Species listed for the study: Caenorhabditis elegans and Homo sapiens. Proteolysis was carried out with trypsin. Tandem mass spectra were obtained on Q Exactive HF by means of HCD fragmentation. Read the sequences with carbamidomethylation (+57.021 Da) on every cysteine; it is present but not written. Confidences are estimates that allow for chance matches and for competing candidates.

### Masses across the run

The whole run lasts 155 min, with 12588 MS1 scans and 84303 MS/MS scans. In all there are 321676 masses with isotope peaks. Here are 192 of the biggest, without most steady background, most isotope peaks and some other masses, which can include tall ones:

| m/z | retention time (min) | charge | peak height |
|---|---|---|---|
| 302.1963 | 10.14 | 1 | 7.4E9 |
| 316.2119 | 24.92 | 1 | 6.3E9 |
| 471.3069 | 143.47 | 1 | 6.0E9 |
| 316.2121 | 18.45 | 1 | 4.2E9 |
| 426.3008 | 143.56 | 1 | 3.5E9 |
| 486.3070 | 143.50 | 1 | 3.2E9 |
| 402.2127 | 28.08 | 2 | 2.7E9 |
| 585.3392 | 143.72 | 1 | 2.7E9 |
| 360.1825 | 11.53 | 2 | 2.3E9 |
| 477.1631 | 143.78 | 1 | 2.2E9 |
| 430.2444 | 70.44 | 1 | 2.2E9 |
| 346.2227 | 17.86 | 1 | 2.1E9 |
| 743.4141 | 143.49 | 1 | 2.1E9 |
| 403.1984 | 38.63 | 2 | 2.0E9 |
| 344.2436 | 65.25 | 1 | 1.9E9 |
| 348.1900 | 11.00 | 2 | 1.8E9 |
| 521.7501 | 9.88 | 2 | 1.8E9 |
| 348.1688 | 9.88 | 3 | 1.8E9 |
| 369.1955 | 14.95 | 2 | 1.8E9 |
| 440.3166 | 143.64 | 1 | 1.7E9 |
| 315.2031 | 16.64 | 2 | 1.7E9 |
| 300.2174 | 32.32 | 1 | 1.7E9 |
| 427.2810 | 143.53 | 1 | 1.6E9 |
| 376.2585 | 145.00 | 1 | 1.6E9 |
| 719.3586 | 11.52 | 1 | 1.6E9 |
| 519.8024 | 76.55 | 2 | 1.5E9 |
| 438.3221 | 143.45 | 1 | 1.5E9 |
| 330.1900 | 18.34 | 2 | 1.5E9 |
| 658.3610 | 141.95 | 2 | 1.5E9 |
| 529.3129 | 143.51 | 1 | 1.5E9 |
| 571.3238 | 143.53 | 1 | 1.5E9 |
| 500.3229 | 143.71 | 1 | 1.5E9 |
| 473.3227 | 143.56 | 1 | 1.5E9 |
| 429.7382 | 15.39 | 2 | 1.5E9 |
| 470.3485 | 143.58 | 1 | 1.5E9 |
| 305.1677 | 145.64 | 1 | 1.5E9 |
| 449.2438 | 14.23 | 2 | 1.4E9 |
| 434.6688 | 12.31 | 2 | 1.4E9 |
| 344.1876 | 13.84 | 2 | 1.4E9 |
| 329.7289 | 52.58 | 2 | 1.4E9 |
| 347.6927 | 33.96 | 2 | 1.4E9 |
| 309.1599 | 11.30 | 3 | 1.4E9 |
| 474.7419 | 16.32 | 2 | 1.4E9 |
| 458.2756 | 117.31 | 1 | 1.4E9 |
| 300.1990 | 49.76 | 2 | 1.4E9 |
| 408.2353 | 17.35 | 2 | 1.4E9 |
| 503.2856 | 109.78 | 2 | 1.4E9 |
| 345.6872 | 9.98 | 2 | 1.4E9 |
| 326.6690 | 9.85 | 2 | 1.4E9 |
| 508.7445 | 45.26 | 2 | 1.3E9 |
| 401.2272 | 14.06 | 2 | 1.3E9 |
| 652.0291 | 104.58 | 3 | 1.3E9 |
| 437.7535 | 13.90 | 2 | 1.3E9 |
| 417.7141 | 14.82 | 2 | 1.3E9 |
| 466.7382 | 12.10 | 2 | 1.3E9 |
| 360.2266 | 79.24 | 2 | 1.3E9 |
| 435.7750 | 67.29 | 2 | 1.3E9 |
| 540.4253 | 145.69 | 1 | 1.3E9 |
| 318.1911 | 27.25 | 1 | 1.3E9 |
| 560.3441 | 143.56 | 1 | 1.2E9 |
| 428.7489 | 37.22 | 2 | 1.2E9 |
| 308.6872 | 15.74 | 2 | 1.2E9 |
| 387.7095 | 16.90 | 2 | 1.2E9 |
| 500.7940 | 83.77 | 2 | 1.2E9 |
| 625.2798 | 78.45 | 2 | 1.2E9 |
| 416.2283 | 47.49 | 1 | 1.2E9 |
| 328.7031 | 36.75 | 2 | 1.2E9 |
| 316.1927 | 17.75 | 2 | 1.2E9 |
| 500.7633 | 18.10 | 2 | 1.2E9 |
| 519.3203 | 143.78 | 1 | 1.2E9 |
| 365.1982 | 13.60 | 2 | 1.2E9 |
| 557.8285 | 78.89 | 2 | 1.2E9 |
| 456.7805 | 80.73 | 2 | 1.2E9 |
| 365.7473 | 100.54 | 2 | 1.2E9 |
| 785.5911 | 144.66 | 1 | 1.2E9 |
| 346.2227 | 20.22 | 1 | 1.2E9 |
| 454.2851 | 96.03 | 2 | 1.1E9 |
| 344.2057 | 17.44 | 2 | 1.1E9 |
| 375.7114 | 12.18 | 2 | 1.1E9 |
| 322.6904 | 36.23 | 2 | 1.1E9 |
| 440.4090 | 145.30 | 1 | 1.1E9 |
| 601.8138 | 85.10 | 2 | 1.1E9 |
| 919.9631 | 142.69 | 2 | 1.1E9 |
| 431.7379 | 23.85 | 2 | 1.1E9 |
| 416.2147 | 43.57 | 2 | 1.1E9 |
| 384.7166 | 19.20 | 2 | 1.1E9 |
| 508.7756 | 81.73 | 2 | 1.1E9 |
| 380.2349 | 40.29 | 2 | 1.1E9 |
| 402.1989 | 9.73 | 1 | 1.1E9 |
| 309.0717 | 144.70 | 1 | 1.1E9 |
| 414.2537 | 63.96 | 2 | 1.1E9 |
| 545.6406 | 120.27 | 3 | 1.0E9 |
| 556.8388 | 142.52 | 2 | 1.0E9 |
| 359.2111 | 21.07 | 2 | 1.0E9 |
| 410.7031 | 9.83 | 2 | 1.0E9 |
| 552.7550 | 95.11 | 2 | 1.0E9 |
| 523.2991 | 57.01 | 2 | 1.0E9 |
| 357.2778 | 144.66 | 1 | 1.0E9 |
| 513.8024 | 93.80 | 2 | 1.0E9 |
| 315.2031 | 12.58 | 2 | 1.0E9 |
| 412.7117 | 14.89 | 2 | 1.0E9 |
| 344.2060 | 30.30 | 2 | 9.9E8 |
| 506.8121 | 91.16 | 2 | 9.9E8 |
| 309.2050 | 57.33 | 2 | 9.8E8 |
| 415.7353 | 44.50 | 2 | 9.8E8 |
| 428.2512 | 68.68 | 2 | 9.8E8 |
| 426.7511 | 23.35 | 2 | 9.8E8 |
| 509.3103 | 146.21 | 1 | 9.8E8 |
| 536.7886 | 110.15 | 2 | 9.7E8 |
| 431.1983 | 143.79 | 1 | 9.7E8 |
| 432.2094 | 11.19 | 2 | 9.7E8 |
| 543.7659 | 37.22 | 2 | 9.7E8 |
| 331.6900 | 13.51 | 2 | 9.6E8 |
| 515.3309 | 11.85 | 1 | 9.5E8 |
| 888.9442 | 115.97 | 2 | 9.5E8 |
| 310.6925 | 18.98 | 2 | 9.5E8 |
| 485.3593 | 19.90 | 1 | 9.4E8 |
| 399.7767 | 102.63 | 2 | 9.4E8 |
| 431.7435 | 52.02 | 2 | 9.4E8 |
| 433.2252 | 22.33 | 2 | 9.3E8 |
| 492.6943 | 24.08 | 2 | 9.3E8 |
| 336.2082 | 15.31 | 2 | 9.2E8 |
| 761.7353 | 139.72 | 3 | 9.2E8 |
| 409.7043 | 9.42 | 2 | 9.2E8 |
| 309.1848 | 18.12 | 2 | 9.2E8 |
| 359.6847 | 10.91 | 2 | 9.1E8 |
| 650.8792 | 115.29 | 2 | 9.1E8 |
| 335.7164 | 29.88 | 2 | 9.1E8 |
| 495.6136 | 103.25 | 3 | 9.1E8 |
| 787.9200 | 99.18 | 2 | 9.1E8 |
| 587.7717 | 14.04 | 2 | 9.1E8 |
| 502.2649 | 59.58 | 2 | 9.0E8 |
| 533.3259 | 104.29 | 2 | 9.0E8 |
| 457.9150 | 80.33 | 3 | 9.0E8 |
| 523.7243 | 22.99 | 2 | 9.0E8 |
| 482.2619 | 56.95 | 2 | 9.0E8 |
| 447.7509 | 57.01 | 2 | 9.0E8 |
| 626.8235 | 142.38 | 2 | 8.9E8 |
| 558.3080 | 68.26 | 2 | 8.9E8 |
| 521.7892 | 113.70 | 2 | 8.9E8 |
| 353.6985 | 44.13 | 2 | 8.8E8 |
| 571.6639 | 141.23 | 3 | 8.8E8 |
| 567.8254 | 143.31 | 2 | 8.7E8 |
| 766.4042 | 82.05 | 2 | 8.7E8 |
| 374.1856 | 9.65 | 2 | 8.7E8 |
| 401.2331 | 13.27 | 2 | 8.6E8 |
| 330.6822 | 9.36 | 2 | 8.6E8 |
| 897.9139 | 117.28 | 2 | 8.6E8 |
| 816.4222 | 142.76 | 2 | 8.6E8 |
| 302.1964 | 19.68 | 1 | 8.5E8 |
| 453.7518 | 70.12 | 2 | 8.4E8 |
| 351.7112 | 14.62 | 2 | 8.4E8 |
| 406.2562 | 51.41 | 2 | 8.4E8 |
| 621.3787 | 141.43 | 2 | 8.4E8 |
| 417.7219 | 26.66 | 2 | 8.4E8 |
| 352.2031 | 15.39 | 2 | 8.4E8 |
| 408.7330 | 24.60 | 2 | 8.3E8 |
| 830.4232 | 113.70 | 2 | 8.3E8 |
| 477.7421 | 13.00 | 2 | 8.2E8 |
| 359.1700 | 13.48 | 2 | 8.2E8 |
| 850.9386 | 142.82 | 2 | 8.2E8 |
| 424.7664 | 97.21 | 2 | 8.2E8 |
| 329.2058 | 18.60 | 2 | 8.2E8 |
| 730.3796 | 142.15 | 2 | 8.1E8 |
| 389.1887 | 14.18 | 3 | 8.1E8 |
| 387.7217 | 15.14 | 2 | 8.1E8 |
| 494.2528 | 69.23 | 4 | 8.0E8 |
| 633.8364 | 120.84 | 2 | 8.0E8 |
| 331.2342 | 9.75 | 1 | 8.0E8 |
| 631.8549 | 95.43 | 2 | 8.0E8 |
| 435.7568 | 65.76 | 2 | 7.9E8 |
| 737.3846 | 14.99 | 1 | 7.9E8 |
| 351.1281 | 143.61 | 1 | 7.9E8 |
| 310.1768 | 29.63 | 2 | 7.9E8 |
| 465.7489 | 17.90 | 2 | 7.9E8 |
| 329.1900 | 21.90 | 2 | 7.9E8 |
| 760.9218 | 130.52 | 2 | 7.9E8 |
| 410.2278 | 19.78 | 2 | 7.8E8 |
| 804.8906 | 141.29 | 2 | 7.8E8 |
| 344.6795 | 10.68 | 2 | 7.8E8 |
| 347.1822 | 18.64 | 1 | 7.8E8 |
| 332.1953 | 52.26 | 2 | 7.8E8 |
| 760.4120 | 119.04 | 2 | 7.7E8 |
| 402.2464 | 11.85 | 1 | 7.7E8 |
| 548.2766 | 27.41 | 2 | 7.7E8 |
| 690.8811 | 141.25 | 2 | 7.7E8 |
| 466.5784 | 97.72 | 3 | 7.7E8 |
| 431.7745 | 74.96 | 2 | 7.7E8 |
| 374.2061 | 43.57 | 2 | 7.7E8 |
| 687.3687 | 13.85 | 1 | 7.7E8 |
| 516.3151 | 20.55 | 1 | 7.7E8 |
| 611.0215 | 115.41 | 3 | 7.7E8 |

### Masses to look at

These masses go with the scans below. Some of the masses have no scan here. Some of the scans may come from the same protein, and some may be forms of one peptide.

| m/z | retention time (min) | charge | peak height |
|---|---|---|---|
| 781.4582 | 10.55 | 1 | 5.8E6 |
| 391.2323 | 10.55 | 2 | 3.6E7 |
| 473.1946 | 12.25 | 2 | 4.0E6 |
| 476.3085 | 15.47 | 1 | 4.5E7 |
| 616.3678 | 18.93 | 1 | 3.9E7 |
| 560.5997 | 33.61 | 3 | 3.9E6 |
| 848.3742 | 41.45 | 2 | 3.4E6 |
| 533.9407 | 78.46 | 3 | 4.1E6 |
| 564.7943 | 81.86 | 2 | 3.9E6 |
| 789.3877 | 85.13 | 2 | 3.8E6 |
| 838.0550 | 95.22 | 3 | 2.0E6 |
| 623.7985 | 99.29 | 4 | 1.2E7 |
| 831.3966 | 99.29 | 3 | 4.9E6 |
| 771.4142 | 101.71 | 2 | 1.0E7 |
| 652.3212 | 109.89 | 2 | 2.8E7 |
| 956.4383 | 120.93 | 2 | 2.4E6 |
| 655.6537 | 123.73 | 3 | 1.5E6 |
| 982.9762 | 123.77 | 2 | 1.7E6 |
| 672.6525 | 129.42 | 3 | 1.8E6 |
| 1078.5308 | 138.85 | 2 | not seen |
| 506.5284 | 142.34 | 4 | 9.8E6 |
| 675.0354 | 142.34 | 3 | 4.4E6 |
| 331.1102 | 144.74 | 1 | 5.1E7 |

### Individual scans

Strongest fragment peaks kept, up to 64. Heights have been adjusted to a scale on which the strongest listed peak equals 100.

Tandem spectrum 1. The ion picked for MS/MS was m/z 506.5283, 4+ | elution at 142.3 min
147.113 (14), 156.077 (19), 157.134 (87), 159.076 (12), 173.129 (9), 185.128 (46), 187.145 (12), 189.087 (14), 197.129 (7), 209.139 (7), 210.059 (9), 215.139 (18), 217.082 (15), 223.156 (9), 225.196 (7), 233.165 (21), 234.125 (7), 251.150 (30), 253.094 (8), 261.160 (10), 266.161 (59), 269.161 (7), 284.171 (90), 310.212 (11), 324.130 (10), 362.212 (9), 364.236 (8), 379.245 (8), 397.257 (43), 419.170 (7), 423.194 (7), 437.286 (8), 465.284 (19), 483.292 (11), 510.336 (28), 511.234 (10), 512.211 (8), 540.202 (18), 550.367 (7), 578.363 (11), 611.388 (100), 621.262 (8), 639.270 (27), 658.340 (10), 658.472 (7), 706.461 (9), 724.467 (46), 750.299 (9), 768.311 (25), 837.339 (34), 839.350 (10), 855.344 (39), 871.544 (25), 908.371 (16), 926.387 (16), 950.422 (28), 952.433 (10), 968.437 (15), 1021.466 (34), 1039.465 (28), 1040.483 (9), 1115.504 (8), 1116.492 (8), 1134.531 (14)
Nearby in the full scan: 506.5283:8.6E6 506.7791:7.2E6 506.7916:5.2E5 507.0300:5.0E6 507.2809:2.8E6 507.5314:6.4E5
Candidate: LASEADHVESIFLTLLHK (confidence 0.99)
Matched peaks:
147.113 14 y1
156.077 19 none
157.134 87 a2
159.076 12 int(AS)
173.129 9 none
185.128 46 b2
187.145 12 int(LT-CO)
189.087 14 int(SE-CO)
197.129 7 int(LT-H2O)
209.139 7 none
210.059 9 none
215.139 18 int(LT)
217.082 15 int(SE)
223.156 9 int(LH-CO)
225.196 7 none
233.165 21 int(IF-CO)
234.125 7 none
251.150 30 int(LH)
253.094 8 int(DH)
261.160 10 int(IF)
266.161 59 y2-H2O
269.161 7 none
284.171 90 y2
310.212 11 none
324.130 10 int(ADH)
362.212 9 none
364.236 8 int(LLH)
379.245 8 y3-H2O
397.257 43 y3
419.170 7 none
423.194 7 none
437.286 8 none
465.284 19 int(TLLH)
483.292 11 none
510.336 28 y4
511.234 10 b10-H2O(2+)
512.211 8 none
540.202 18 none
550.367 7 none
578.363 11 none
611.388 100 y5
621.262 8 none
639.270 27 none
658.340 10 none
658.472 7 none
706.461 9 y6-H2O
724.467 46 y6
750.299 9 none
768.311 25 none
837.339 34 none
839.350 10 none
855.344 39 none
871.544 25 y7
908.371 16 none
926.387 16 none
950.422 28 none
952.433 10 b9
968.437 15 none
1021.466 34 b10-H2O
1039.465 28 b10
1040.483 9 none
1115.504 8 none
1116.492 8 none
1134.531 14 b11-H2O

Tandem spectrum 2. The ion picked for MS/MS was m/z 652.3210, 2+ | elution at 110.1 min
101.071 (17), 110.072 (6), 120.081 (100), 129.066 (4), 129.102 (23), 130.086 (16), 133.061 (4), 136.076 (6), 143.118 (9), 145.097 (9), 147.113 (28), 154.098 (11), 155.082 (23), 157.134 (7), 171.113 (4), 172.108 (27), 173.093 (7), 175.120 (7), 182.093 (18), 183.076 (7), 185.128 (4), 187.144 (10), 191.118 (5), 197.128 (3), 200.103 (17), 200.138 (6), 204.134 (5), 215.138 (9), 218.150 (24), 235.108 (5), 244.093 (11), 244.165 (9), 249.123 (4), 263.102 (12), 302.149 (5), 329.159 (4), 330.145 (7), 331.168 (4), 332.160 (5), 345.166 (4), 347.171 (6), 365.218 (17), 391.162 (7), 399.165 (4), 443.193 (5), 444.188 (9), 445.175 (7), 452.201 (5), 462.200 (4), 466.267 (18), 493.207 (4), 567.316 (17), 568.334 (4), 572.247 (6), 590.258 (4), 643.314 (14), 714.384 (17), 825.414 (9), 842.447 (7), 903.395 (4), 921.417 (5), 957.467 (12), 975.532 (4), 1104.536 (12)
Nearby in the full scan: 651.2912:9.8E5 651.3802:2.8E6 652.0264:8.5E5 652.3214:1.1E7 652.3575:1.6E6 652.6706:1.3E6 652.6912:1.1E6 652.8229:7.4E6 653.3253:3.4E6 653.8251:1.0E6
Candidate: QAFDQFTTFAK (confidence 0.99)
Matched peaks:
101.071 17 a1
110.072 6 none
120.081 100 immonium F
129.066 4 none
129.102 23 y1-H2O
130.086 16 y1-NH3
133.061 4 none
136.076 6 none
143.118 9 none
145.097 9 none
147.113 28 y1
154.098 11 none
155.082 23 none
157.134 7 none
171.113 4 none
172.108 27 a2
173.093 7 none
175.120 7 none
182.093 18 b2-H2O
183.076 7 b2-NH3
185.128 4 none
187.144 10 none
191.118 5 none
197.128 3 none
200.103 17 b2
200.138 6 y2-H2O
204.134 5 none
215.138 9 none
218.150 24 y2
235.108 5 int(FD-CO)
244.093 11 int(DQ)
244.165 9 none
249.123 4 int(FT)
263.102 12 int(FD)
302.149 5 none
329.159 4 b3-H2O
330.145 7 b3-NH3
331.168 4 none
332.160 5 none
345.166 4 none
347.171 6 b3
365.218 17 y3
391.162 7 int(FDQ)
399.165 4 none
443.193 5 none
444.188 9 b4-H2O
445.175 7 b4-NH3
452.201 5 none
462.200 4 b4
466.267 18 y4
493.207 4 none
567.316 17 y5
568.334 4 none
572.247 6 b5-H2O
590.258 4 b5
643.314 14 parent-H2O(2+)
714.384 17 y6
825.414 9 y7-NH3
842.447 7 y7
903.395 4 none
921.417 5 b8-H2O
957.467 12 y8
975.532 4 none
1104.536 12 y9

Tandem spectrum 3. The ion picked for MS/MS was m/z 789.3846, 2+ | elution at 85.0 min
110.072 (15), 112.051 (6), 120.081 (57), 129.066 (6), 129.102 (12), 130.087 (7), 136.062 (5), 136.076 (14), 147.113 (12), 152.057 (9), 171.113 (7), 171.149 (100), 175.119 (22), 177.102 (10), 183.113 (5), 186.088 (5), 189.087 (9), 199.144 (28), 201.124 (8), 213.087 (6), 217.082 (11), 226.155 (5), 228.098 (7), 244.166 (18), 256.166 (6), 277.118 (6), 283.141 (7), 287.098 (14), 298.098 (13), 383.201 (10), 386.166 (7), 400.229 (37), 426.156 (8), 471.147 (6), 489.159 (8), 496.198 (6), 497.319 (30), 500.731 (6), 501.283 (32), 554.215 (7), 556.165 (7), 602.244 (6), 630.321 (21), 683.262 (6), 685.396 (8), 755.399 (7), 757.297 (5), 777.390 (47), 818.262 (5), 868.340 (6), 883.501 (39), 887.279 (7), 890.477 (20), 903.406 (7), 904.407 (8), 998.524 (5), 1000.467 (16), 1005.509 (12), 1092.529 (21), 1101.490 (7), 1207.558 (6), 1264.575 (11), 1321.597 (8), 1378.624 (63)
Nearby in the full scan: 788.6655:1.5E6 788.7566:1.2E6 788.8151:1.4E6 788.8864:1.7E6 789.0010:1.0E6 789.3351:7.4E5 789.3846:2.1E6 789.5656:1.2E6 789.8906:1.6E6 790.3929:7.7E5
Candidate: VVGGGDSDIFETPQR selected as M+1 (confidence 0.99)
Matched peaks:
110.072 15 none
112.051 6 none
120.081 57 immonium F
129.066 6 none
129.102 12 none
130.087 7 none
136.062 5 none
136.076 14 none
147.113 12 none
152.057 9 none
171.113 7 none
171.149 100 a2
175.119 22 y1
177.102 10 none
183.113 5 none
186.088 5 none
189.087 9 none
199.144 28 b2
201.124 8 none
213.087 6 none
217.082 11 none
226.155 5 none
228.098 7 none
244.166 18 none
256.166 6 b3
277.118 6 int(FE)
283.141 7 none
287.098 14 int(GGGD)
298.098 13 none
383.201 10 y3-NH3
386.166 7 none
400.229 37 y3
426.156 8 none
471.147 6 none
489.159 8 none
496.198 6 none
497.319 30 none
500.731 6 none
501.283 32 y4
554.215 7 none
556.165 7 none
602.244 6 none
630.321 21 y5
683.262 6 none
685.396 8 none
755.399 7 none
757.297 5 none
777.390 47 y6
818.262 5 none
868.340 6 none
883.501 39 none
887.279 7 none
890.477 20 y7
903.406 7 none
904.407 8 none
998.524 5 none
1000.467 16 none
1005.509 12 y8
1092.529 21 y9
1101.490 7 none
1207.558 6 y10
1264.575 11 y11
1321.597 8 y12
1378.624 63 y13

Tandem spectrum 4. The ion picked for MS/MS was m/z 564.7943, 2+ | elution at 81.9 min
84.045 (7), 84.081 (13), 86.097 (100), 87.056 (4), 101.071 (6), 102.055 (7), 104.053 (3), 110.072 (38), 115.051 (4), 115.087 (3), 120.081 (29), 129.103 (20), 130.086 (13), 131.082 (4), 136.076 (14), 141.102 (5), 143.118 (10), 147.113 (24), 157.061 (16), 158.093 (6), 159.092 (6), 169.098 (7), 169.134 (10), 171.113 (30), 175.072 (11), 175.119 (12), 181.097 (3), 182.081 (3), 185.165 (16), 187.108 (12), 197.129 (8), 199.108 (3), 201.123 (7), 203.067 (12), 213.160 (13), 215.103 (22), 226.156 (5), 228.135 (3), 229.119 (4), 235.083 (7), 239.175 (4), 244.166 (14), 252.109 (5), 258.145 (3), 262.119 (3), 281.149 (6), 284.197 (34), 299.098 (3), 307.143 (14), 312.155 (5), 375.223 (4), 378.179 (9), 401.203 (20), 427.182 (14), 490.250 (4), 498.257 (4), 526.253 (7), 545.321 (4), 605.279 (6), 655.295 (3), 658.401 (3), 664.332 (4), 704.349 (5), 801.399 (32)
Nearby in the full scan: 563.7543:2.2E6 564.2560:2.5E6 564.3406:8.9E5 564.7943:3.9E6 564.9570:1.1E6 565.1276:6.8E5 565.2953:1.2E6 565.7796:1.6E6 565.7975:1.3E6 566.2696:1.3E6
Candidate: VDIPVDDVEK (confidence 0.99)
Matched peaks:
84.045 7 immonium E-H2O
84.081 13 immonium K-NH3
86.097 100 immonium L/I
87.056 4 none
101.071 6 none
102.055 7 immonium E
104.053 3 none
110.072 38 none
115.051 4 none
115.087 3 none
120.081 29 none
129.103 20 y1-H2O
130.086 13 y1-NH3
131.082 4 none
136.076 14 none
141.102 5 none
143.118 10 none
147.113 24 y1
157.061 16 none
158.093 6 none
159.092 6 none
169.098 7 none
169.134 10 none
171.113 30 none
175.072 11 none
175.119 12 none
181.097 3 none
182.081 3 none
185.165 16 none
187.108 12 a2
197.129 8 none
199.108 3 none
201.123 7 none
203.067 12 none
213.160 13 none
215.103 22 b2
226.156 5 none
228.135 3 none
229.119 4 none
235.083 7 none
239.175 4 none
244.166 14 none
252.109 5 none
258.145 3 y2-H2O
262.119 3 none
281.149 6 none
284.197 34 none
299.098 3 none
307.143 14 none
312.155 5 int(PVD)
375.223 4 y3
378.179 9 none
401.203 20 y7(2+)
427.182 14 int(PVDD)
490.250 4 y4
498.257 4 none
526.253 7 int(PVDDV)
545.321 4 none
605.279 6 y5
655.295 3 int(PVDDVE)
658.401 3 none
664.332 4 none
704.349 5 y6
801.399 32 y7

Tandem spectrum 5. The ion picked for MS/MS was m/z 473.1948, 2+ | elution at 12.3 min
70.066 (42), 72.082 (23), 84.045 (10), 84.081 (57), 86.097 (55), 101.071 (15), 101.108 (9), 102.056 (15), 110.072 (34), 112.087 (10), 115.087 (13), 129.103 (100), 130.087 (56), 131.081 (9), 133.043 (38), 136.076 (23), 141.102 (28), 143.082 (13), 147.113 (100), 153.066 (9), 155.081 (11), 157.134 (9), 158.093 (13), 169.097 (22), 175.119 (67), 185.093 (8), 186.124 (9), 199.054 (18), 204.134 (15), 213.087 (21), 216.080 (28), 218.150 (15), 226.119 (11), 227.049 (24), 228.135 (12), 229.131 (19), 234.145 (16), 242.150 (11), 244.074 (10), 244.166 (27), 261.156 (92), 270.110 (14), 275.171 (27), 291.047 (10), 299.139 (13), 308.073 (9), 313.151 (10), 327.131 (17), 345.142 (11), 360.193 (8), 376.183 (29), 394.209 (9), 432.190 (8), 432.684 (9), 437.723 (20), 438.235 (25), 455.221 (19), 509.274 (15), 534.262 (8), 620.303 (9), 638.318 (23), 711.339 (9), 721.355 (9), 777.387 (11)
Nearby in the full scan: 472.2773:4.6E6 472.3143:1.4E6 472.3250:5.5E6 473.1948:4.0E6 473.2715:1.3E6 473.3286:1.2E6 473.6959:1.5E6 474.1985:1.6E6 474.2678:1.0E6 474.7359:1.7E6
Candidate: CM(+15.99)EAYGAK (confidence 0.99)
Matched peaks:
70.066 42 none
72.082 23 none
84.045 10 immonium E-H2O
84.081 57 immonium K-NH3
86.097 55 none
101.071 15 none
101.108 9 immonium K
102.056 15 immonium E
110.072 34 none
112.087 10 none
115.087 13 none
129.103 100 y1-H2O
130.087 56 y1-NH3
131.081 9 none
133.043 38 a1
136.076 23 immonium Y
141.102 28 none
143.082 13 none
147.113 100 y1
153.066 9 none
155.081 11 none
157.134 9 none
158.093 13 none
169.097 22 none
175.119 67 none
185.093 8 none
186.124 9 none
199.054 18 none
204.134 15 none
213.087 21 none
216.080 28 none
218.150 15 y2
226.119 11 none
227.049 24 none
228.135 12 none
229.131 19 none
234.145 16 none
242.150 11 none
244.074 10 b2-CH4SO
244.166 27 none
261.156 92 none
270.110 14 none
275.171 27 y3
291.047 10 none
299.139 13 none
308.073 9 b2
313.151 10 none
327.131 17 none
345.142 11 none
360.193 8 none
376.183 29 none
394.209 9 none
432.190 8 none
432.684 9 none
437.723 20 none
438.235 25 y4
455.221 19 none
509.274 15 y5
534.262 8 none
620.303 9 y6-H2O
638.318 23 y6
711.339 9 none
721.355 9 y7-CH4SO
777.387 11 none

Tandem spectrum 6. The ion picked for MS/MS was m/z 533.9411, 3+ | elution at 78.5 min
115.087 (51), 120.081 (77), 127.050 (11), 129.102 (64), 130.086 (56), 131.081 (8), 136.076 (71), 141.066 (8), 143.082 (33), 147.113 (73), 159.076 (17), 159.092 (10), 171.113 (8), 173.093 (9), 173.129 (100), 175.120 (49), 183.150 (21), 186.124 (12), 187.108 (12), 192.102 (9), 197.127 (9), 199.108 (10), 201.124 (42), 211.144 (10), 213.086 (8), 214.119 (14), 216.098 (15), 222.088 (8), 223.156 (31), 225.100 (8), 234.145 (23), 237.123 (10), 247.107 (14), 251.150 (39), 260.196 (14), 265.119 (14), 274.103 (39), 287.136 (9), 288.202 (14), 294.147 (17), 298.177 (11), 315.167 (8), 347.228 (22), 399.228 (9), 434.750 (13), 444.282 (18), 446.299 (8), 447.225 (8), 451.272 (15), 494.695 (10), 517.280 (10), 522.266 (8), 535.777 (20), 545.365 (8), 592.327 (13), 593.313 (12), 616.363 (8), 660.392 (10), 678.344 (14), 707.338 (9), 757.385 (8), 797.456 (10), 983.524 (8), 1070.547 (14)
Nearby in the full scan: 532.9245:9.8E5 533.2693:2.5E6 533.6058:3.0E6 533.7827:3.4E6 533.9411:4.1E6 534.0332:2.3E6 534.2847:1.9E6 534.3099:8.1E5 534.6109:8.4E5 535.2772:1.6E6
Candidate: unidentified

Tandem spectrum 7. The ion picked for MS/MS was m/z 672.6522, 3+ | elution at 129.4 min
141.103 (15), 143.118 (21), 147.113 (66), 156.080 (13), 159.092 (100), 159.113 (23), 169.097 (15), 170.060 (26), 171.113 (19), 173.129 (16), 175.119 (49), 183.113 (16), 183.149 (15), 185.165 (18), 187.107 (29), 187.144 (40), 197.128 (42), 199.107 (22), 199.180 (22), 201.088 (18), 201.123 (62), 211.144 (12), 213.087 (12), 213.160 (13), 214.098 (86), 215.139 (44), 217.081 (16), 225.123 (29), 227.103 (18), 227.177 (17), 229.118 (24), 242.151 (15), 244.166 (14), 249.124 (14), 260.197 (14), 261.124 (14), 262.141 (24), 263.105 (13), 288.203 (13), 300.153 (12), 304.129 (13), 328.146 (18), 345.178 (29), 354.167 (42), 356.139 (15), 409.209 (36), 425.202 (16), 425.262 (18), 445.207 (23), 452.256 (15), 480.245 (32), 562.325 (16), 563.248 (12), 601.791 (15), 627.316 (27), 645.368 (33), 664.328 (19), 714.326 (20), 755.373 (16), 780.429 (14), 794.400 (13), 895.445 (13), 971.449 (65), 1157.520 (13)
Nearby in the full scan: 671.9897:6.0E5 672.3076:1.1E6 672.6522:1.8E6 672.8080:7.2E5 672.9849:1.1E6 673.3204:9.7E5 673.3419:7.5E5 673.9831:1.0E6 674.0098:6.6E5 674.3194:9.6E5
Candidate: (-17.03)-QLEAFQNSGYDAFHHLR (confidence 0.99)
Matched peaks:
141.103 15 none
143.118 21 none
147.113 66 none
156.080 13 none
159.092 100 none
159.113 23 none
169.097 15 none
170.060 26 none
171.113 19 none
173.129 16 none
175.119 49 y1
183.113 16 none
183.149 15 none
185.165 18 none
187.107 29 none
187.144 40 none
197.128 42 a2
199.107 22 none
199.180 22 none
201.088 18 none
201.123 62 none
211.144 12 none
213.087 12 none
213.160 13 none
214.098 86 none
215.139 44 none
217.081 16 none
225.123 29 b2
227.103 18 none
227.177 17 none
229.118 24 none
242.151 15 none
244.166 14 none
249.124 14 none
260.197 14 none
261.124 14 none
262.141 24 none
263.105 13 none
288.203 13 y2
300.153 12 none
304.129 13 none
328.146 18 none
345.178 29 none
354.167 42 b3
356.139 15 none
409.209 36 none
425.202 16 b4
425.262 18 y3
445.207 23 none
452.256 15 none
480.245 32 none
562.325 16 y4
563.248 12 none
601.791 15 y10(2+)
627.316 27 none
645.368 33 none
664.328 19 none
714.326 20 y12-NH3(2+)
755.373 16 none
780.429 14 y6
794.400 13 none
895.445 13 y7
971.449 65 none
1157.520 13 none

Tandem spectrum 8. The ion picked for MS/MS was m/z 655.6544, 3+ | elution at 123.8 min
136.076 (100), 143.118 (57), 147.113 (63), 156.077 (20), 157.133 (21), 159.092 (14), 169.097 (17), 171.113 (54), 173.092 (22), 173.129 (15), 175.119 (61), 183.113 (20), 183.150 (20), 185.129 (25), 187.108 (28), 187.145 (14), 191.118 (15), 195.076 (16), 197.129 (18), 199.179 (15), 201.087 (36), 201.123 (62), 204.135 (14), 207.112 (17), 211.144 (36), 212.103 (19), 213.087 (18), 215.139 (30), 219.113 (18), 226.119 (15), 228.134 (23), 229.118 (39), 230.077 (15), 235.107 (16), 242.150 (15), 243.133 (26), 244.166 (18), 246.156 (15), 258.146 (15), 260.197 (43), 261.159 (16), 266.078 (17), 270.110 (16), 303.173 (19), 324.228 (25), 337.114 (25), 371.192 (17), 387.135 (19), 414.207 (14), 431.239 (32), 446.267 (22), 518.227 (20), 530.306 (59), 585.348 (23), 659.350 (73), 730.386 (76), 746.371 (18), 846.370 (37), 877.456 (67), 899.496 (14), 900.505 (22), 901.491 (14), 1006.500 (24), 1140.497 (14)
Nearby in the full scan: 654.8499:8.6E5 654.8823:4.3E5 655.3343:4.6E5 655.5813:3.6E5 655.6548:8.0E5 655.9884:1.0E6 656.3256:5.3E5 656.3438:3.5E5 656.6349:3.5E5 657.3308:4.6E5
Candidate: IEQM(+15.99)VNDLEFAEVQQR (confidence 0.99)
Matched peaks:
136.076 100 none
143.118 57 none
147.113 63 none
156.077 20 none
157.133 21 none
159.092 14 none
169.097 17 none
171.113 54 none
173.092 22 none
173.129 15 none
175.119 61 y1
183.113 20 none
183.150 20 none
185.129 25 none
187.108 28 none
187.145 14 none
191.118 15 none
195.076 16 none
197.129 18 none
199.179 15 none
201.087 36 none
201.123 62 none
204.135 14 none
207.112 17 none
211.144 36 none
212.103 19 none
213.087 18 none
215.139 30 a2
219.113 18 none
226.119 15 none
228.134 23 none
229.118 39 none
230.077 15 none
235.107 16 none
242.150 15 none
243.133 26 b2
244.166 18 none
246.156 15 none
258.146 15 none
260.197 43 none
261.159 16 none
266.078 17 none
270.110 16 none
303.173 19 none
324.228 25 none
337.114 25 none
371.192 17 b3
387.135 19 none
414.207 14 y3-NH3
431.239 32 y3
446.267 22 none
518.227 20 b4
530.306 59 y4
585.348 23 none
659.350 73 y5
730.386 76 y6
746.371 18 none
846.370 37 b7
877.456 67 y7
899.496 14 none
900.505 22 none
901.491 14 none
1006.500 24 y8
1140.497 14 none

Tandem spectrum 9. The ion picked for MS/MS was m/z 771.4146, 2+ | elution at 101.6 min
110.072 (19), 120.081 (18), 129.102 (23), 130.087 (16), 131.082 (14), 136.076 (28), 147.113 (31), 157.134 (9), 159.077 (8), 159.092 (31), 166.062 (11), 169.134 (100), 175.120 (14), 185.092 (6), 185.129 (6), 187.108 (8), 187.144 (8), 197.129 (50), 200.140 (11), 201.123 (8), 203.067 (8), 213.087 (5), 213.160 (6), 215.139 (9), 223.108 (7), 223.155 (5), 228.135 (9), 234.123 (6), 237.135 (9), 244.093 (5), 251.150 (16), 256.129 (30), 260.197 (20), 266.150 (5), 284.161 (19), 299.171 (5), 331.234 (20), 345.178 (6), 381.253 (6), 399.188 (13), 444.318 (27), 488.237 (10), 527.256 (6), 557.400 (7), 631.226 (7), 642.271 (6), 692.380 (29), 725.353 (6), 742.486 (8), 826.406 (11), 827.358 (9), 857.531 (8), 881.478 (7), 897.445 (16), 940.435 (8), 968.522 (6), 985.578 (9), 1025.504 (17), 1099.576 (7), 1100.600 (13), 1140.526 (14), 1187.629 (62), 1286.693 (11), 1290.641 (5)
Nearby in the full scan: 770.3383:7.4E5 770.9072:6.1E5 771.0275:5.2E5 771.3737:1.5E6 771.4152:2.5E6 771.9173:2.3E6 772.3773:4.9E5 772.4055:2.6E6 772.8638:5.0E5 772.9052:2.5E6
Candidate: SAPVSDQDNAILALK (confidence 0.99)
Matched peaks:
110.072 19 none
120.081 18 none
129.102 23 y1-H2O
130.087 16 y1-NH3
131.082 14 a2
136.076 28 none
147.113 31 y1
157.134 9 none
159.077 8 b2
159.092 31 none
166.062 11 none
169.134 100 none
175.120 14 none
185.092 6 none
185.129 6 none
187.108 8 none
187.144 8 none
197.129 50 none
200.140 11 none
201.123 8 none
203.067 8 none
213.087 5 none
213.160 6 none
215.139 9 none
223.108 7 none
223.155 5 none
228.135 9 a3
234.123 6 none
237.135 9 none
244.093 5 none
251.150 16 none
256.129 30 b3
260.197 20 y2
266.150 5 int(PVS-H2O)
284.161 19 int(PVS)
299.171 5 int(NAI)
331.234 20 y3
345.178 6 none
381.253 6 none
399.188 13 int(PVSD)
444.318 27 y4
488.237 10 none
527.256 6 none
557.400 7 y5
631.226 7 none
642.271 6 int(PVSDQD)
692.380 29 y13(2+)
725.353 6 none
742.486 8 y7
826.406 11 none
827.358 9 none
857.531 8 none
881.478 7 none
897.445 16 none
940.435 8 none
968.522 6 none
985.578 9 y9
1025.504 17 none
1099.576 7 none
1100.600 13 y10
1140.526 14 none
1187.629 62 y11
1286.693 11 y12
1290.641 5 none

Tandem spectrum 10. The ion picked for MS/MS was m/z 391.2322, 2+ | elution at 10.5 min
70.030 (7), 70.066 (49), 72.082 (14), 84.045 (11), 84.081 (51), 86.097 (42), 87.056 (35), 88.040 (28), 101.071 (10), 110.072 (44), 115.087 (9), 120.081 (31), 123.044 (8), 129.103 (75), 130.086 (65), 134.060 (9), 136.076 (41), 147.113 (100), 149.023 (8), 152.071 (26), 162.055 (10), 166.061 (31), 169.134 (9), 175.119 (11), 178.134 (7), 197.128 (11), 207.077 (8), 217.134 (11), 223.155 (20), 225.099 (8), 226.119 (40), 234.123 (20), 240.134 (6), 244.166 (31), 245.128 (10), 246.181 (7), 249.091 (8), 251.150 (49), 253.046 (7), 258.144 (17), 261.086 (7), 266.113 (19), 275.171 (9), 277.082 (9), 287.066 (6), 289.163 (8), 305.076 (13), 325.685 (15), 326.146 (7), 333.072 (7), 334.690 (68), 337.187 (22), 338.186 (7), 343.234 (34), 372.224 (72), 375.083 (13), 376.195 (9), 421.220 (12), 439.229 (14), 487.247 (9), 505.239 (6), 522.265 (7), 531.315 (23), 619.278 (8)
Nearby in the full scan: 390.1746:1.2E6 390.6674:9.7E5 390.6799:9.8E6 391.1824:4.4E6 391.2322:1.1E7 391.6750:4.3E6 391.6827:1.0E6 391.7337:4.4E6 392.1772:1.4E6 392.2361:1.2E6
Candidate: LHSTPVK (confidence 0.99)
Matched peaks:
70.030 7 none
70.066 49 immonium P
72.082 14 immonium V
84.045 11 none
84.081 51 immonium K-NH3
86.097 42 immonium L/I
87.056 35 none
88.040 28 none
101.071 10 none
110.072 44 immonium H
115.087 9 none
120.081 31 none
123.044 8 none
129.103 75 y1-H2O
130.086 65 y1-NH3
134.060 9 none
136.076 41 none
147.113 100 y1
149.023 8 none
152.071 26 none
162.055 10 none
166.061 31 none
169.134 9 int(PV-CO)
175.119 11 none
178.134 7 none
197.128 11 int(PV)
207.077 8 none
217.134 11 none
223.155 20 a2
225.099 8 int(HS)
226.119 40 none
234.123 20 none
240.134 6 none
244.166 31 none
245.128 10 none
246.181 7 y2
249.091 8 none
251.150 49 b2
253.046 7 none
258.144 17 none
261.086 7 none
266.113 19 none
275.171 9 none
277.082 9 none
287.066 6 none
289.163 8 none
305.076 13 none
325.685 15 y6-H2O(2+)
326.146 7 int(HST)
333.072 7 none
334.690 68 y6(2+)
337.187 22 none
338.186 7 b3
343.234 34 y3
372.224 72 none
375.083 13 none
376.195 9 none
421.220 12 b4-H2O
439.229 14 b4
487.247 9 none
505.239 6 none
522.265 7 none
531.315 23 y5
619.278 8 none

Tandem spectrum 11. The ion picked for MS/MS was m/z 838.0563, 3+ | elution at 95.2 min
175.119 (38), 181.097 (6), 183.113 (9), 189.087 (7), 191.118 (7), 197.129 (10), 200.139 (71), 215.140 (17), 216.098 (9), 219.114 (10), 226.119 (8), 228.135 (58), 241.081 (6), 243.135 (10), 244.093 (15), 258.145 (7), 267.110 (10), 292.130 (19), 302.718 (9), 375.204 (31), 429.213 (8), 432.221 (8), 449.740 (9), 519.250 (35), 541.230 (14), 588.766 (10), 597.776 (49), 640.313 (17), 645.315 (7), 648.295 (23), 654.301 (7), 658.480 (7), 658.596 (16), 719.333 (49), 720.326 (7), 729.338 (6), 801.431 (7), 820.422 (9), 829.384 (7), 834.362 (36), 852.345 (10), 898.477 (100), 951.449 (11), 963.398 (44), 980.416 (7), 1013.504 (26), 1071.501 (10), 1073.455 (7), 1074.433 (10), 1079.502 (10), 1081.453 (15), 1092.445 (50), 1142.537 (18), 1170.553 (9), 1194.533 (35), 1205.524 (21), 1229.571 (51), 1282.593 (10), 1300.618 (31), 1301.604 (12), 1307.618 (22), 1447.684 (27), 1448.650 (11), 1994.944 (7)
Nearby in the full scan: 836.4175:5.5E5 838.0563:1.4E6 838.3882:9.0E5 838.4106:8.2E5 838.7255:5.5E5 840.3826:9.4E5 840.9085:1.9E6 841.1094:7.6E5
Candidate: ITQNDHLEQDLLEEDAESQER (confidence 0.99)
Matched peaks:
175.119 38 y1
181.097 6 none
183.113 9 none
189.087 7 none
191.118 7 none
197.129 10 b2-H2O
200.139 71 none
215.140 17 b2
216.098 9 int(SQ)
219.114 10 none
226.119 8 none
228.135 58 none
241.081 6 none
243.135 10 int(LE)
244.093 15 int(QD)
258.145 7 none
267.110 10 none
292.130 19 none
302.718 9 none
375.204 31 none
429.213 8 none
432.221 8 y3
449.740 9 none
519.250 35 y4
541.230 14 none
588.766 10 b10-H2O(2+)
597.776 49 b10(2+)
640.313 17 none
645.315 7 b11-H2O(2+)
648.295 23 y5
654.301 7 none
658.480 7 none
658.596 16 none
719.333 49 y6
720.326 7 none
729.338 6 none
801.431 7 none
820.422 9 none
829.384 7 none
834.362 36 y7
852.345 10 none
898.477 100 none
951.449 11 b8
963.398 44 y8
980.416 7 none
1013.504 26 none
1071.501 10 none
1073.455 7 none
1074.433 10 y9-H2O
1079.502 10 b9
1081.453 15 none
1092.445 50 y9
1142.537 18 none
1170.553 9 none
1194.533 35 b10
1205.524 21 y10
1229.571 51 none
1282.593 10 none
1300.618 31 y11-H2O
1301.604 12 y11-NH3
1307.618 22 b11
1447.684 27 none
1448.650 11 none
1994.944 7 none

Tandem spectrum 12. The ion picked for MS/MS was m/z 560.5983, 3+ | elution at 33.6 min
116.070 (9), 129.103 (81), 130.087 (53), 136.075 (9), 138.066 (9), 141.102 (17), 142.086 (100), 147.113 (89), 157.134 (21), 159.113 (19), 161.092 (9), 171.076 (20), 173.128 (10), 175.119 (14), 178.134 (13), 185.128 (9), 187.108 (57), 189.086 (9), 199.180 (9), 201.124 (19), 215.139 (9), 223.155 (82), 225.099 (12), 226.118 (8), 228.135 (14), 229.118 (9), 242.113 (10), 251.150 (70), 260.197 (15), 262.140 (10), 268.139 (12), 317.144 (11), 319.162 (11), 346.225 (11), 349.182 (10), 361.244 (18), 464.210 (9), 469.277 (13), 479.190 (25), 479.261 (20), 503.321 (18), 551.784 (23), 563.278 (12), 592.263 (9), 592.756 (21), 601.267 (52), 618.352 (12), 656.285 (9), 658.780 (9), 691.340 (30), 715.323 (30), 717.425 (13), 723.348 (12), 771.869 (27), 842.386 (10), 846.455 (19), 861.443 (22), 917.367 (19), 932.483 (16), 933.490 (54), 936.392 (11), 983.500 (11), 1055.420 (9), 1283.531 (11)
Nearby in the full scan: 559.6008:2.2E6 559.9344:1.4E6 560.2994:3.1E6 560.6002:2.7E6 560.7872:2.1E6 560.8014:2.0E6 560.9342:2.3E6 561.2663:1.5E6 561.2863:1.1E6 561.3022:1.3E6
Candidate: HLIDQRPPEDCGDK (confidence 0.99)
Matched peaks:
116.070 9 none
129.103 81 y1-H2O
130.087 53 y1-NH3
136.075 9 none
138.066 9 none
141.102 17 none
142.086 100 none
147.113 89 y1
157.134 21 none
159.113 19 none
161.092 9 none
171.076 20 none
173.128 10 none
175.119 14 none
178.134 13 none
185.128 9 none
187.108 57 none
189.086 9 none
199.180 9 none
201.124 19 none
215.139 9 none
223.155 82 a2
225.099 12 none
226.118 8 none
228.135 14 none
229.118 9 none
242.113 10 none
251.150 70 b2
260.197 15 none
262.140 10 y2
268.139 12 none
317.144 11 none
319.162 11 y3
346.225 11 b3-H2O
349.182 10 none
361.244 18 none
464.210 9 none
469.277 13 none
479.190 25 y4
479.261 20 b4
503.321 18 none
551.784 23 none
563.278 12 none
592.263 9 y10-H2O(2+)
592.756 21 y10-NH3(2+)
601.267 52 y10(2+)
618.352 12 none
656.285 9 none
658.780 9 y11(2+)
691.340 30 none
715.323 30 y12(2+)
717.425 13 none
723.348 12 none
771.869 27 y13(2+)
842.386 10 none
846.455 19 none
861.443 22 none
917.367 19 y8
932.483 16 none
933.490 54 none
936.392 11 none
983.500 11 none
1055.420 9 none
1283.531 11 none

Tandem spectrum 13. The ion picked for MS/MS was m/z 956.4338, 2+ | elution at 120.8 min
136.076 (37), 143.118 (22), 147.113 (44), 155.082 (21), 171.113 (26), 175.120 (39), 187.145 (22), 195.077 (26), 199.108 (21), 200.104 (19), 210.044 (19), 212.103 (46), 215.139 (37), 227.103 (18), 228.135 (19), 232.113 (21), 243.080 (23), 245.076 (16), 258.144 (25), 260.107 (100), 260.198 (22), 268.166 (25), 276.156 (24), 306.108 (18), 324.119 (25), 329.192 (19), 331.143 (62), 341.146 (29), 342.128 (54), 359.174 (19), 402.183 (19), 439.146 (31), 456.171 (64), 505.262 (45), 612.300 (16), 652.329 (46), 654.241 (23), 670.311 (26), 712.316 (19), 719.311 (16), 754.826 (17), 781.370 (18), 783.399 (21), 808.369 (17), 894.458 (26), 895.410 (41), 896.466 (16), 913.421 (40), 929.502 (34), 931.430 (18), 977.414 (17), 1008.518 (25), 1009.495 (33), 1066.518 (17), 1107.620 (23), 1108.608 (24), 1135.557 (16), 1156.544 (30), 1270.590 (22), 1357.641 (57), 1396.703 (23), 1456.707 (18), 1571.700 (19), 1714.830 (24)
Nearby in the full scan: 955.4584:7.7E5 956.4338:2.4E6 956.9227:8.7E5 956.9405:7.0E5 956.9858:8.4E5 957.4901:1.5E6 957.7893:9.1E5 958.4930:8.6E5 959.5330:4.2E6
Candidate: NPEDVSNFDLEFTQEK (confidence 0.99)
Matched peaks:
136.076 37 none
143.118 22 none
147.113 44 y1
155.082 21 none
171.113 26 none
175.120 39 none
187.145 22 none
195.077 26 b2-NH3
199.108 21 none
200.104 19 none
210.044 19 none
212.103 46 b2
215.139 37 none
227.103 18 none
228.135 19 none
232.113 21 none
243.080 23 none
245.076 16 none
258.144 25 y2-H2O
260.107 100 none
260.198 22 none
268.166 25 none
276.156 24 y2
306.108 18 none
324.119 25 b3-NH3
329.192 19 none
331.143 62 none
341.146 29 b3
342.128 54 int(PED)
359.174 19 none
402.183 19 none
439.146 31 b4-NH3
456.171 64 b4
505.262 45 y4
612.300 16 none
652.329 46 y5
654.241 23 none
670.311 26 y11-H2O(2+)
712.316 19 none
719.311 16 none
754.826 17 none
781.370 18 y6
783.399 21 none
808.369 17 none
894.458 26 y7
895.410 41 none
896.466 16 none
913.421 40 none
929.502 34 none
931.430 18 none
977.414 17 none
1008.518 25 none
1009.495 33 y8
1066.518 17 none
1107.620 23 none
1108.608 24 none
1135.557 16 none
1156.544 30 y9
1270.590 22 y10
1357.641 57 y11
1396.703 23 none
1456.707 18 y12
1571.700 19 y13
1714.830 24 none

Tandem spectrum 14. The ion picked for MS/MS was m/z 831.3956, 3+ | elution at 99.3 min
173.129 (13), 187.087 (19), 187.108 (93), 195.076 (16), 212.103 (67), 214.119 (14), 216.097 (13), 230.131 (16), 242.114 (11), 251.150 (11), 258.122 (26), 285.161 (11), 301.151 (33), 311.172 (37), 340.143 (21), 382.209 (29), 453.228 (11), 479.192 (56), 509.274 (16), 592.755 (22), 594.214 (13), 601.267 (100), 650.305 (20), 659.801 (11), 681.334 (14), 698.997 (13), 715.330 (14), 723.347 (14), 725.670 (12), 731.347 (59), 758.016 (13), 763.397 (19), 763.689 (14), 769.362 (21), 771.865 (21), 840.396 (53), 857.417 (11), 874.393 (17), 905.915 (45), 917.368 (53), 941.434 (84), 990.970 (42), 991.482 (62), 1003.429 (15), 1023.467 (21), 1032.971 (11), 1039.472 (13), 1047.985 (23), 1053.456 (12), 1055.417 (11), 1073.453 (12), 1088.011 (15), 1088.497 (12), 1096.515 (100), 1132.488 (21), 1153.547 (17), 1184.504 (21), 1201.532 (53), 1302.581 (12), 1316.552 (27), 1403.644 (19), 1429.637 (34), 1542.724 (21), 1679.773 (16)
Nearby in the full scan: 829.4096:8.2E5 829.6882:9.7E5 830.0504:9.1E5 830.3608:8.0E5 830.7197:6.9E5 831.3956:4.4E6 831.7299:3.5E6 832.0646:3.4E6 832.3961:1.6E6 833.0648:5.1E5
Compared with scan 12, this peptide measures about 812.39 Da heavier. The peaks in common include that scan's y4, y8, y10(2+), y12(2+) and y13(2+).
Candidate: SVNPNVAMHLIDQRPPEDCGDK (confidence 0.99)
Matched peaks:
173.129 13 none
187.087 19 none
187.108 93 b2
195.076 16 none
212.103 67 int(NP)
214.119 14 int(VN)
216.097 13 none
230.131 16 none
242.114 11 none
251.150 11 int(HL)
258.122 26 none
285.161 11 none
301.151 33 b3
311.172 37 int(VNP)
340.143 21 int(AMH)
382.209 29 int(PNVA)
453.228 11 int(AMHL)
479.192 56 y4
509.274 16 none
592.755 22 y10-NH3(2+)
594.214 13 y5
601.267 100 y10(2+)
650.305 20 int(PNVAMH)
659.801 11 none
681.334 14 none
698.997 13 none
715.330 14 y12(2+)
723.347 14 none
725.670 12 none
731.347 59 y19(3+)
758.016 13 none
763.397 19 none
763.689 14 none
769.362 21 y20(3+)
771.865 21 y13(2+)
840.396 53 y14(2+)
857.417 11 none
874.393 17 none
905.915 45 y15(2+)
917.368 53 y8
941.434 84 y16(2+)
990.970 42 y17(2+)
991.482 62 none
1003.429 15 none
1023.467 21 none
1032.971 11 none
1039.472 13 y18-NH3(2+)
1047.985 23 y18(2+)
1053.456 12 none
1055.417 11 none
1073.453 12 none
1088.011 15 y19-NH3(2+)
1088.497 12 none
1096.515 100 y19(2+)
1132.488 21 none
1153.547 17 y20(2+)
1184.504 21 y10-NH3
1201.532 53 y10
1302.581 12 none
1316.552 27 y11
1403.644 19 none
1429.637 34 y12
1542.724 21 y13
1679.773 16 y14

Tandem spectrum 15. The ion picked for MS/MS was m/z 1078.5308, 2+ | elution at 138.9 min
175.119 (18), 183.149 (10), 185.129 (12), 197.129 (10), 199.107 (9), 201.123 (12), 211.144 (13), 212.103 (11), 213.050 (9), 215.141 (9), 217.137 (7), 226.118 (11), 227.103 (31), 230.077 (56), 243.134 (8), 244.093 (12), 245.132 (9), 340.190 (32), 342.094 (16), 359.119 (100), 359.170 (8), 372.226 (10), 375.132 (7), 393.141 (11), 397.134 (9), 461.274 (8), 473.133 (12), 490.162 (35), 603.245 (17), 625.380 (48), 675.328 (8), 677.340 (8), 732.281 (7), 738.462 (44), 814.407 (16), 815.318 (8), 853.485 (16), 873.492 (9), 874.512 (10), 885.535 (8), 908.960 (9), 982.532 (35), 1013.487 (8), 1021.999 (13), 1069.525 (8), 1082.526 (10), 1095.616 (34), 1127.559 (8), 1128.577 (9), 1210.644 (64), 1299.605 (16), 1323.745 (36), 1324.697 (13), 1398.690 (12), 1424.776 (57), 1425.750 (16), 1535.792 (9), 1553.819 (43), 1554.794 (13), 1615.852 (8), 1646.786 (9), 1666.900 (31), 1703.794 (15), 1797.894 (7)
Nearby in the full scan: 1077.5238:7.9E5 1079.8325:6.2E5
Candidate: DNEMLETIDIEDLPRPQK (confidence 0.99)
Matched peaks:
175.119 18 none
183.149 10 int(LP-CO)
185.129 12 none
197.129 10 int(TI-H2O)
199.107 9 none
201.123 12 none
211.144 13 int(LP)
212.103 11 none
213.050 9 b2-NH3
215.141 9 int(TI)
217.137 7 int(ML-CO)
226.118 11 int(PQ)
227.103 31 none
230.077 56 b2
243.134 8 int(LE)
244.093 12 int(NE)
245.132 9 int(ML)
340.190 32 none
342.094 16 b3-NH3
359.119 100 b3
359.170 8 none
372.226 10 y3
375.132 7 int(NEM)
393.141 11 none
397.134 9 none
461.274 8 none
473.133 12 b4-NH3
490.162 35 b4
603.245 17 b5
625.380 48 y5
675.328 8 none
677.340 8 none
732.281 7 b6
738.462 44 y6
814.407 16 none
815.318 8 b7-H2O
853.485 16 y7
873.492 9 none
874.512 10 none
885.535 8 none
908.960 9 none
982.532 35 y8
1013.487 8 none
1021.999 13 none
1069.525 8 parent-H2O(2+)
1082.526 10 none
1095.616 34 y9
1127.559 8 none
1128.577 9 none
1210.644 64 y10
1299.605 16 none
1323.745 36 none
1324.697 13 none
1398.690 12 none
1424.776 57 y12
1425.750 16 none
1535.792 9 none
1553.819 43 y13
1554.794 13 none
1615.852 8 none
1646.786 9 none
1666.900 31 y14
1703.794 15 none
1797.894 7 none

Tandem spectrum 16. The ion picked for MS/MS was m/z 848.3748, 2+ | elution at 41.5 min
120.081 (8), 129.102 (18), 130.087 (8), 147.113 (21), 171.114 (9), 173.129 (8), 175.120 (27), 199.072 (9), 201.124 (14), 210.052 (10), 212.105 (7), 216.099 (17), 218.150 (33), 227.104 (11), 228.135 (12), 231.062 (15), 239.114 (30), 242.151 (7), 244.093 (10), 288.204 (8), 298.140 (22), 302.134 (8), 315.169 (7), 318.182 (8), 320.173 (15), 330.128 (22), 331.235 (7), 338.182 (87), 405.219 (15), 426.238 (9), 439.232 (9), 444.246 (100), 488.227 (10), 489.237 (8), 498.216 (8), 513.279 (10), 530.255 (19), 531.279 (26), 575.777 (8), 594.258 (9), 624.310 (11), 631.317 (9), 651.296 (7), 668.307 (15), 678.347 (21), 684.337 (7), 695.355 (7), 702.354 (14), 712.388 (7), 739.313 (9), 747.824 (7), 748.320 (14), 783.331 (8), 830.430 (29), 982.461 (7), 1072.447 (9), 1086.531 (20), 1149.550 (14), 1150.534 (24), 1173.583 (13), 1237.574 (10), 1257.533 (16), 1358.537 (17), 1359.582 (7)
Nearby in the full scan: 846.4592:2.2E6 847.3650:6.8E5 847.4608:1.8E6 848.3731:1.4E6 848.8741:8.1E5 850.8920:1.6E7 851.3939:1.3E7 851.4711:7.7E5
Candidate: VTHTGQAW(+31.99)DQSDYR (confidence 0.90)
Matched peaks:
120.081 8 none
129.102 18 none
130.087 8 none
147.113 21 none
171.114 9 none
173.129 8 a2
175.120 27 y1
199.072 9 none
201.124 14 b2
210.052 10 none
212.105 7 none
216.099 17 none
218.150 33 none
227.104 11 none
228.135 12 none
231.062 15 none
239.114 30 none
242.151 7 none
244.093 10 none
288.204 8 none
298.140 22 none
302.134 8 none
315.169 7 none
318.182 8 none
320.173 15 b3-H2O
330.128 22 none
331.235 7 none
338.182 87 b3
405.219 15 none
426.238 9 none
439.232 9 b4
444.246 100 none
488.227 10 none
489.237 8 none
498.216 8 none
513.279 10 none
530.255 19 none
531.279 26 none
575.777 8 none
594.258 9 none
624.310 11 b6
631.317 9 none
651.296 7 none
668.307 15 y5
678.347 21 none
684.337 7 none
695.355 7 b7
702.354 14 none
712.388 7 none
739.313 9 y12-H2O(2+)
747.824 7 none
748.320 14 y12(2+)
783.331 8 y6
830.430 29 none
982.461 7 none
1072.447 9 y8
1086.531 20 none
1149.550 14 none
1150.534 24 none
1173.583 13 none
1237.574 10 none
1257.533 16 y10
1358.537 17 b12
1359.582 7 none

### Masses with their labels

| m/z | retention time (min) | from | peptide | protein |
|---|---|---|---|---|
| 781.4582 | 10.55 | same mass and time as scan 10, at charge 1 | LHSTPVK | tth-1 |
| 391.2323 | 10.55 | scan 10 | LHSTPVK | tth-1 |
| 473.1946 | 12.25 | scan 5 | CM(+15.99)EAYGAK | nduf-5 |
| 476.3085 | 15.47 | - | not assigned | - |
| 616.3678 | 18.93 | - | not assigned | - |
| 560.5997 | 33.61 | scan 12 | HLIDQRPPEDCGDK | nduf-6 |
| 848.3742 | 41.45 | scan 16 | VTHTGQAW(+31.99)DQSDYR | nduf-6 |
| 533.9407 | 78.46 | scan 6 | not assigned | - |
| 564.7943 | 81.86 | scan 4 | VDIPVDDVEK | smf-1 |
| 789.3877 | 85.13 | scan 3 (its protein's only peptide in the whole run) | VVGGGDSDIFETPQR selected as M+1 | C01B4.7 (rests on one peptide) |
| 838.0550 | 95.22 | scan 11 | ITQNDHLEQDLLEEDAESQER | smf-1 |
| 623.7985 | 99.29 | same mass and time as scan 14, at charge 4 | SVNPNVAMHLIDQRPPEDCGDK | nduf-6 |
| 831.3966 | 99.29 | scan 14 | SVNPNVAMHLIDQRPPEDCGDK | nduf-6 |
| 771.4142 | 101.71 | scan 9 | SAPVSDQDNAILALK | vps-20 |
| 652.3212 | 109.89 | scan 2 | QAFDQFTTFAK | selt-1.1 |
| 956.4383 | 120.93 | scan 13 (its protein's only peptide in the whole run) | NPEDVSNFDLEFTQEK | pkn-1 (rests on one peptide) |
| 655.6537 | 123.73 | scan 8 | IEQM(+15.99)VNDLEFAEVQQR | vps-20 |
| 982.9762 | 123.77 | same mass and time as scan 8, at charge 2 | IEQM(+15.99)VNDLEFAEVQQR | vps-20 |
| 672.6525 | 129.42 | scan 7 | (-17.03)-QLEAFQNSGYDAFHHLR | Uncharacterized protein (Q5FC73) |
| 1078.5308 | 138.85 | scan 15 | DNEMLETIDIEDLPRPQK | coa-3 |
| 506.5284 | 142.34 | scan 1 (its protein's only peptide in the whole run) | LASEADHVESIFLTLLHK | rab-33 (rests on one peptide) |
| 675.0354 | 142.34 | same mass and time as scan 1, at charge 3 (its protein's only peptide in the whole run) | LASEADHVESIFLTLLHK | rab-33 (rests on one peptide) |
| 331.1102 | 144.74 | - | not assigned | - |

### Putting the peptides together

- Scans 4 and 11: 2 peptides of NRAMP-like transporter smf-1 (smf-1, Q21434). These scans cover residues 19-49 of its 562 residues.
- Scans 8 and 9: 2 peptides of Charged multivesicular body protein 6 (vps-20, Q9BL60). These scans cover residues 14-28 and 88-103 of its 208 residues.
- Scans 12, 14 and 16: 3 peptides of Probable NADH dehydrogenase [ubiquinone] iron-sulfur protein 6, mitochondrial (nduf-6, Q19724). These scans cover residues 42-55 and 65-86 of its 140 residues.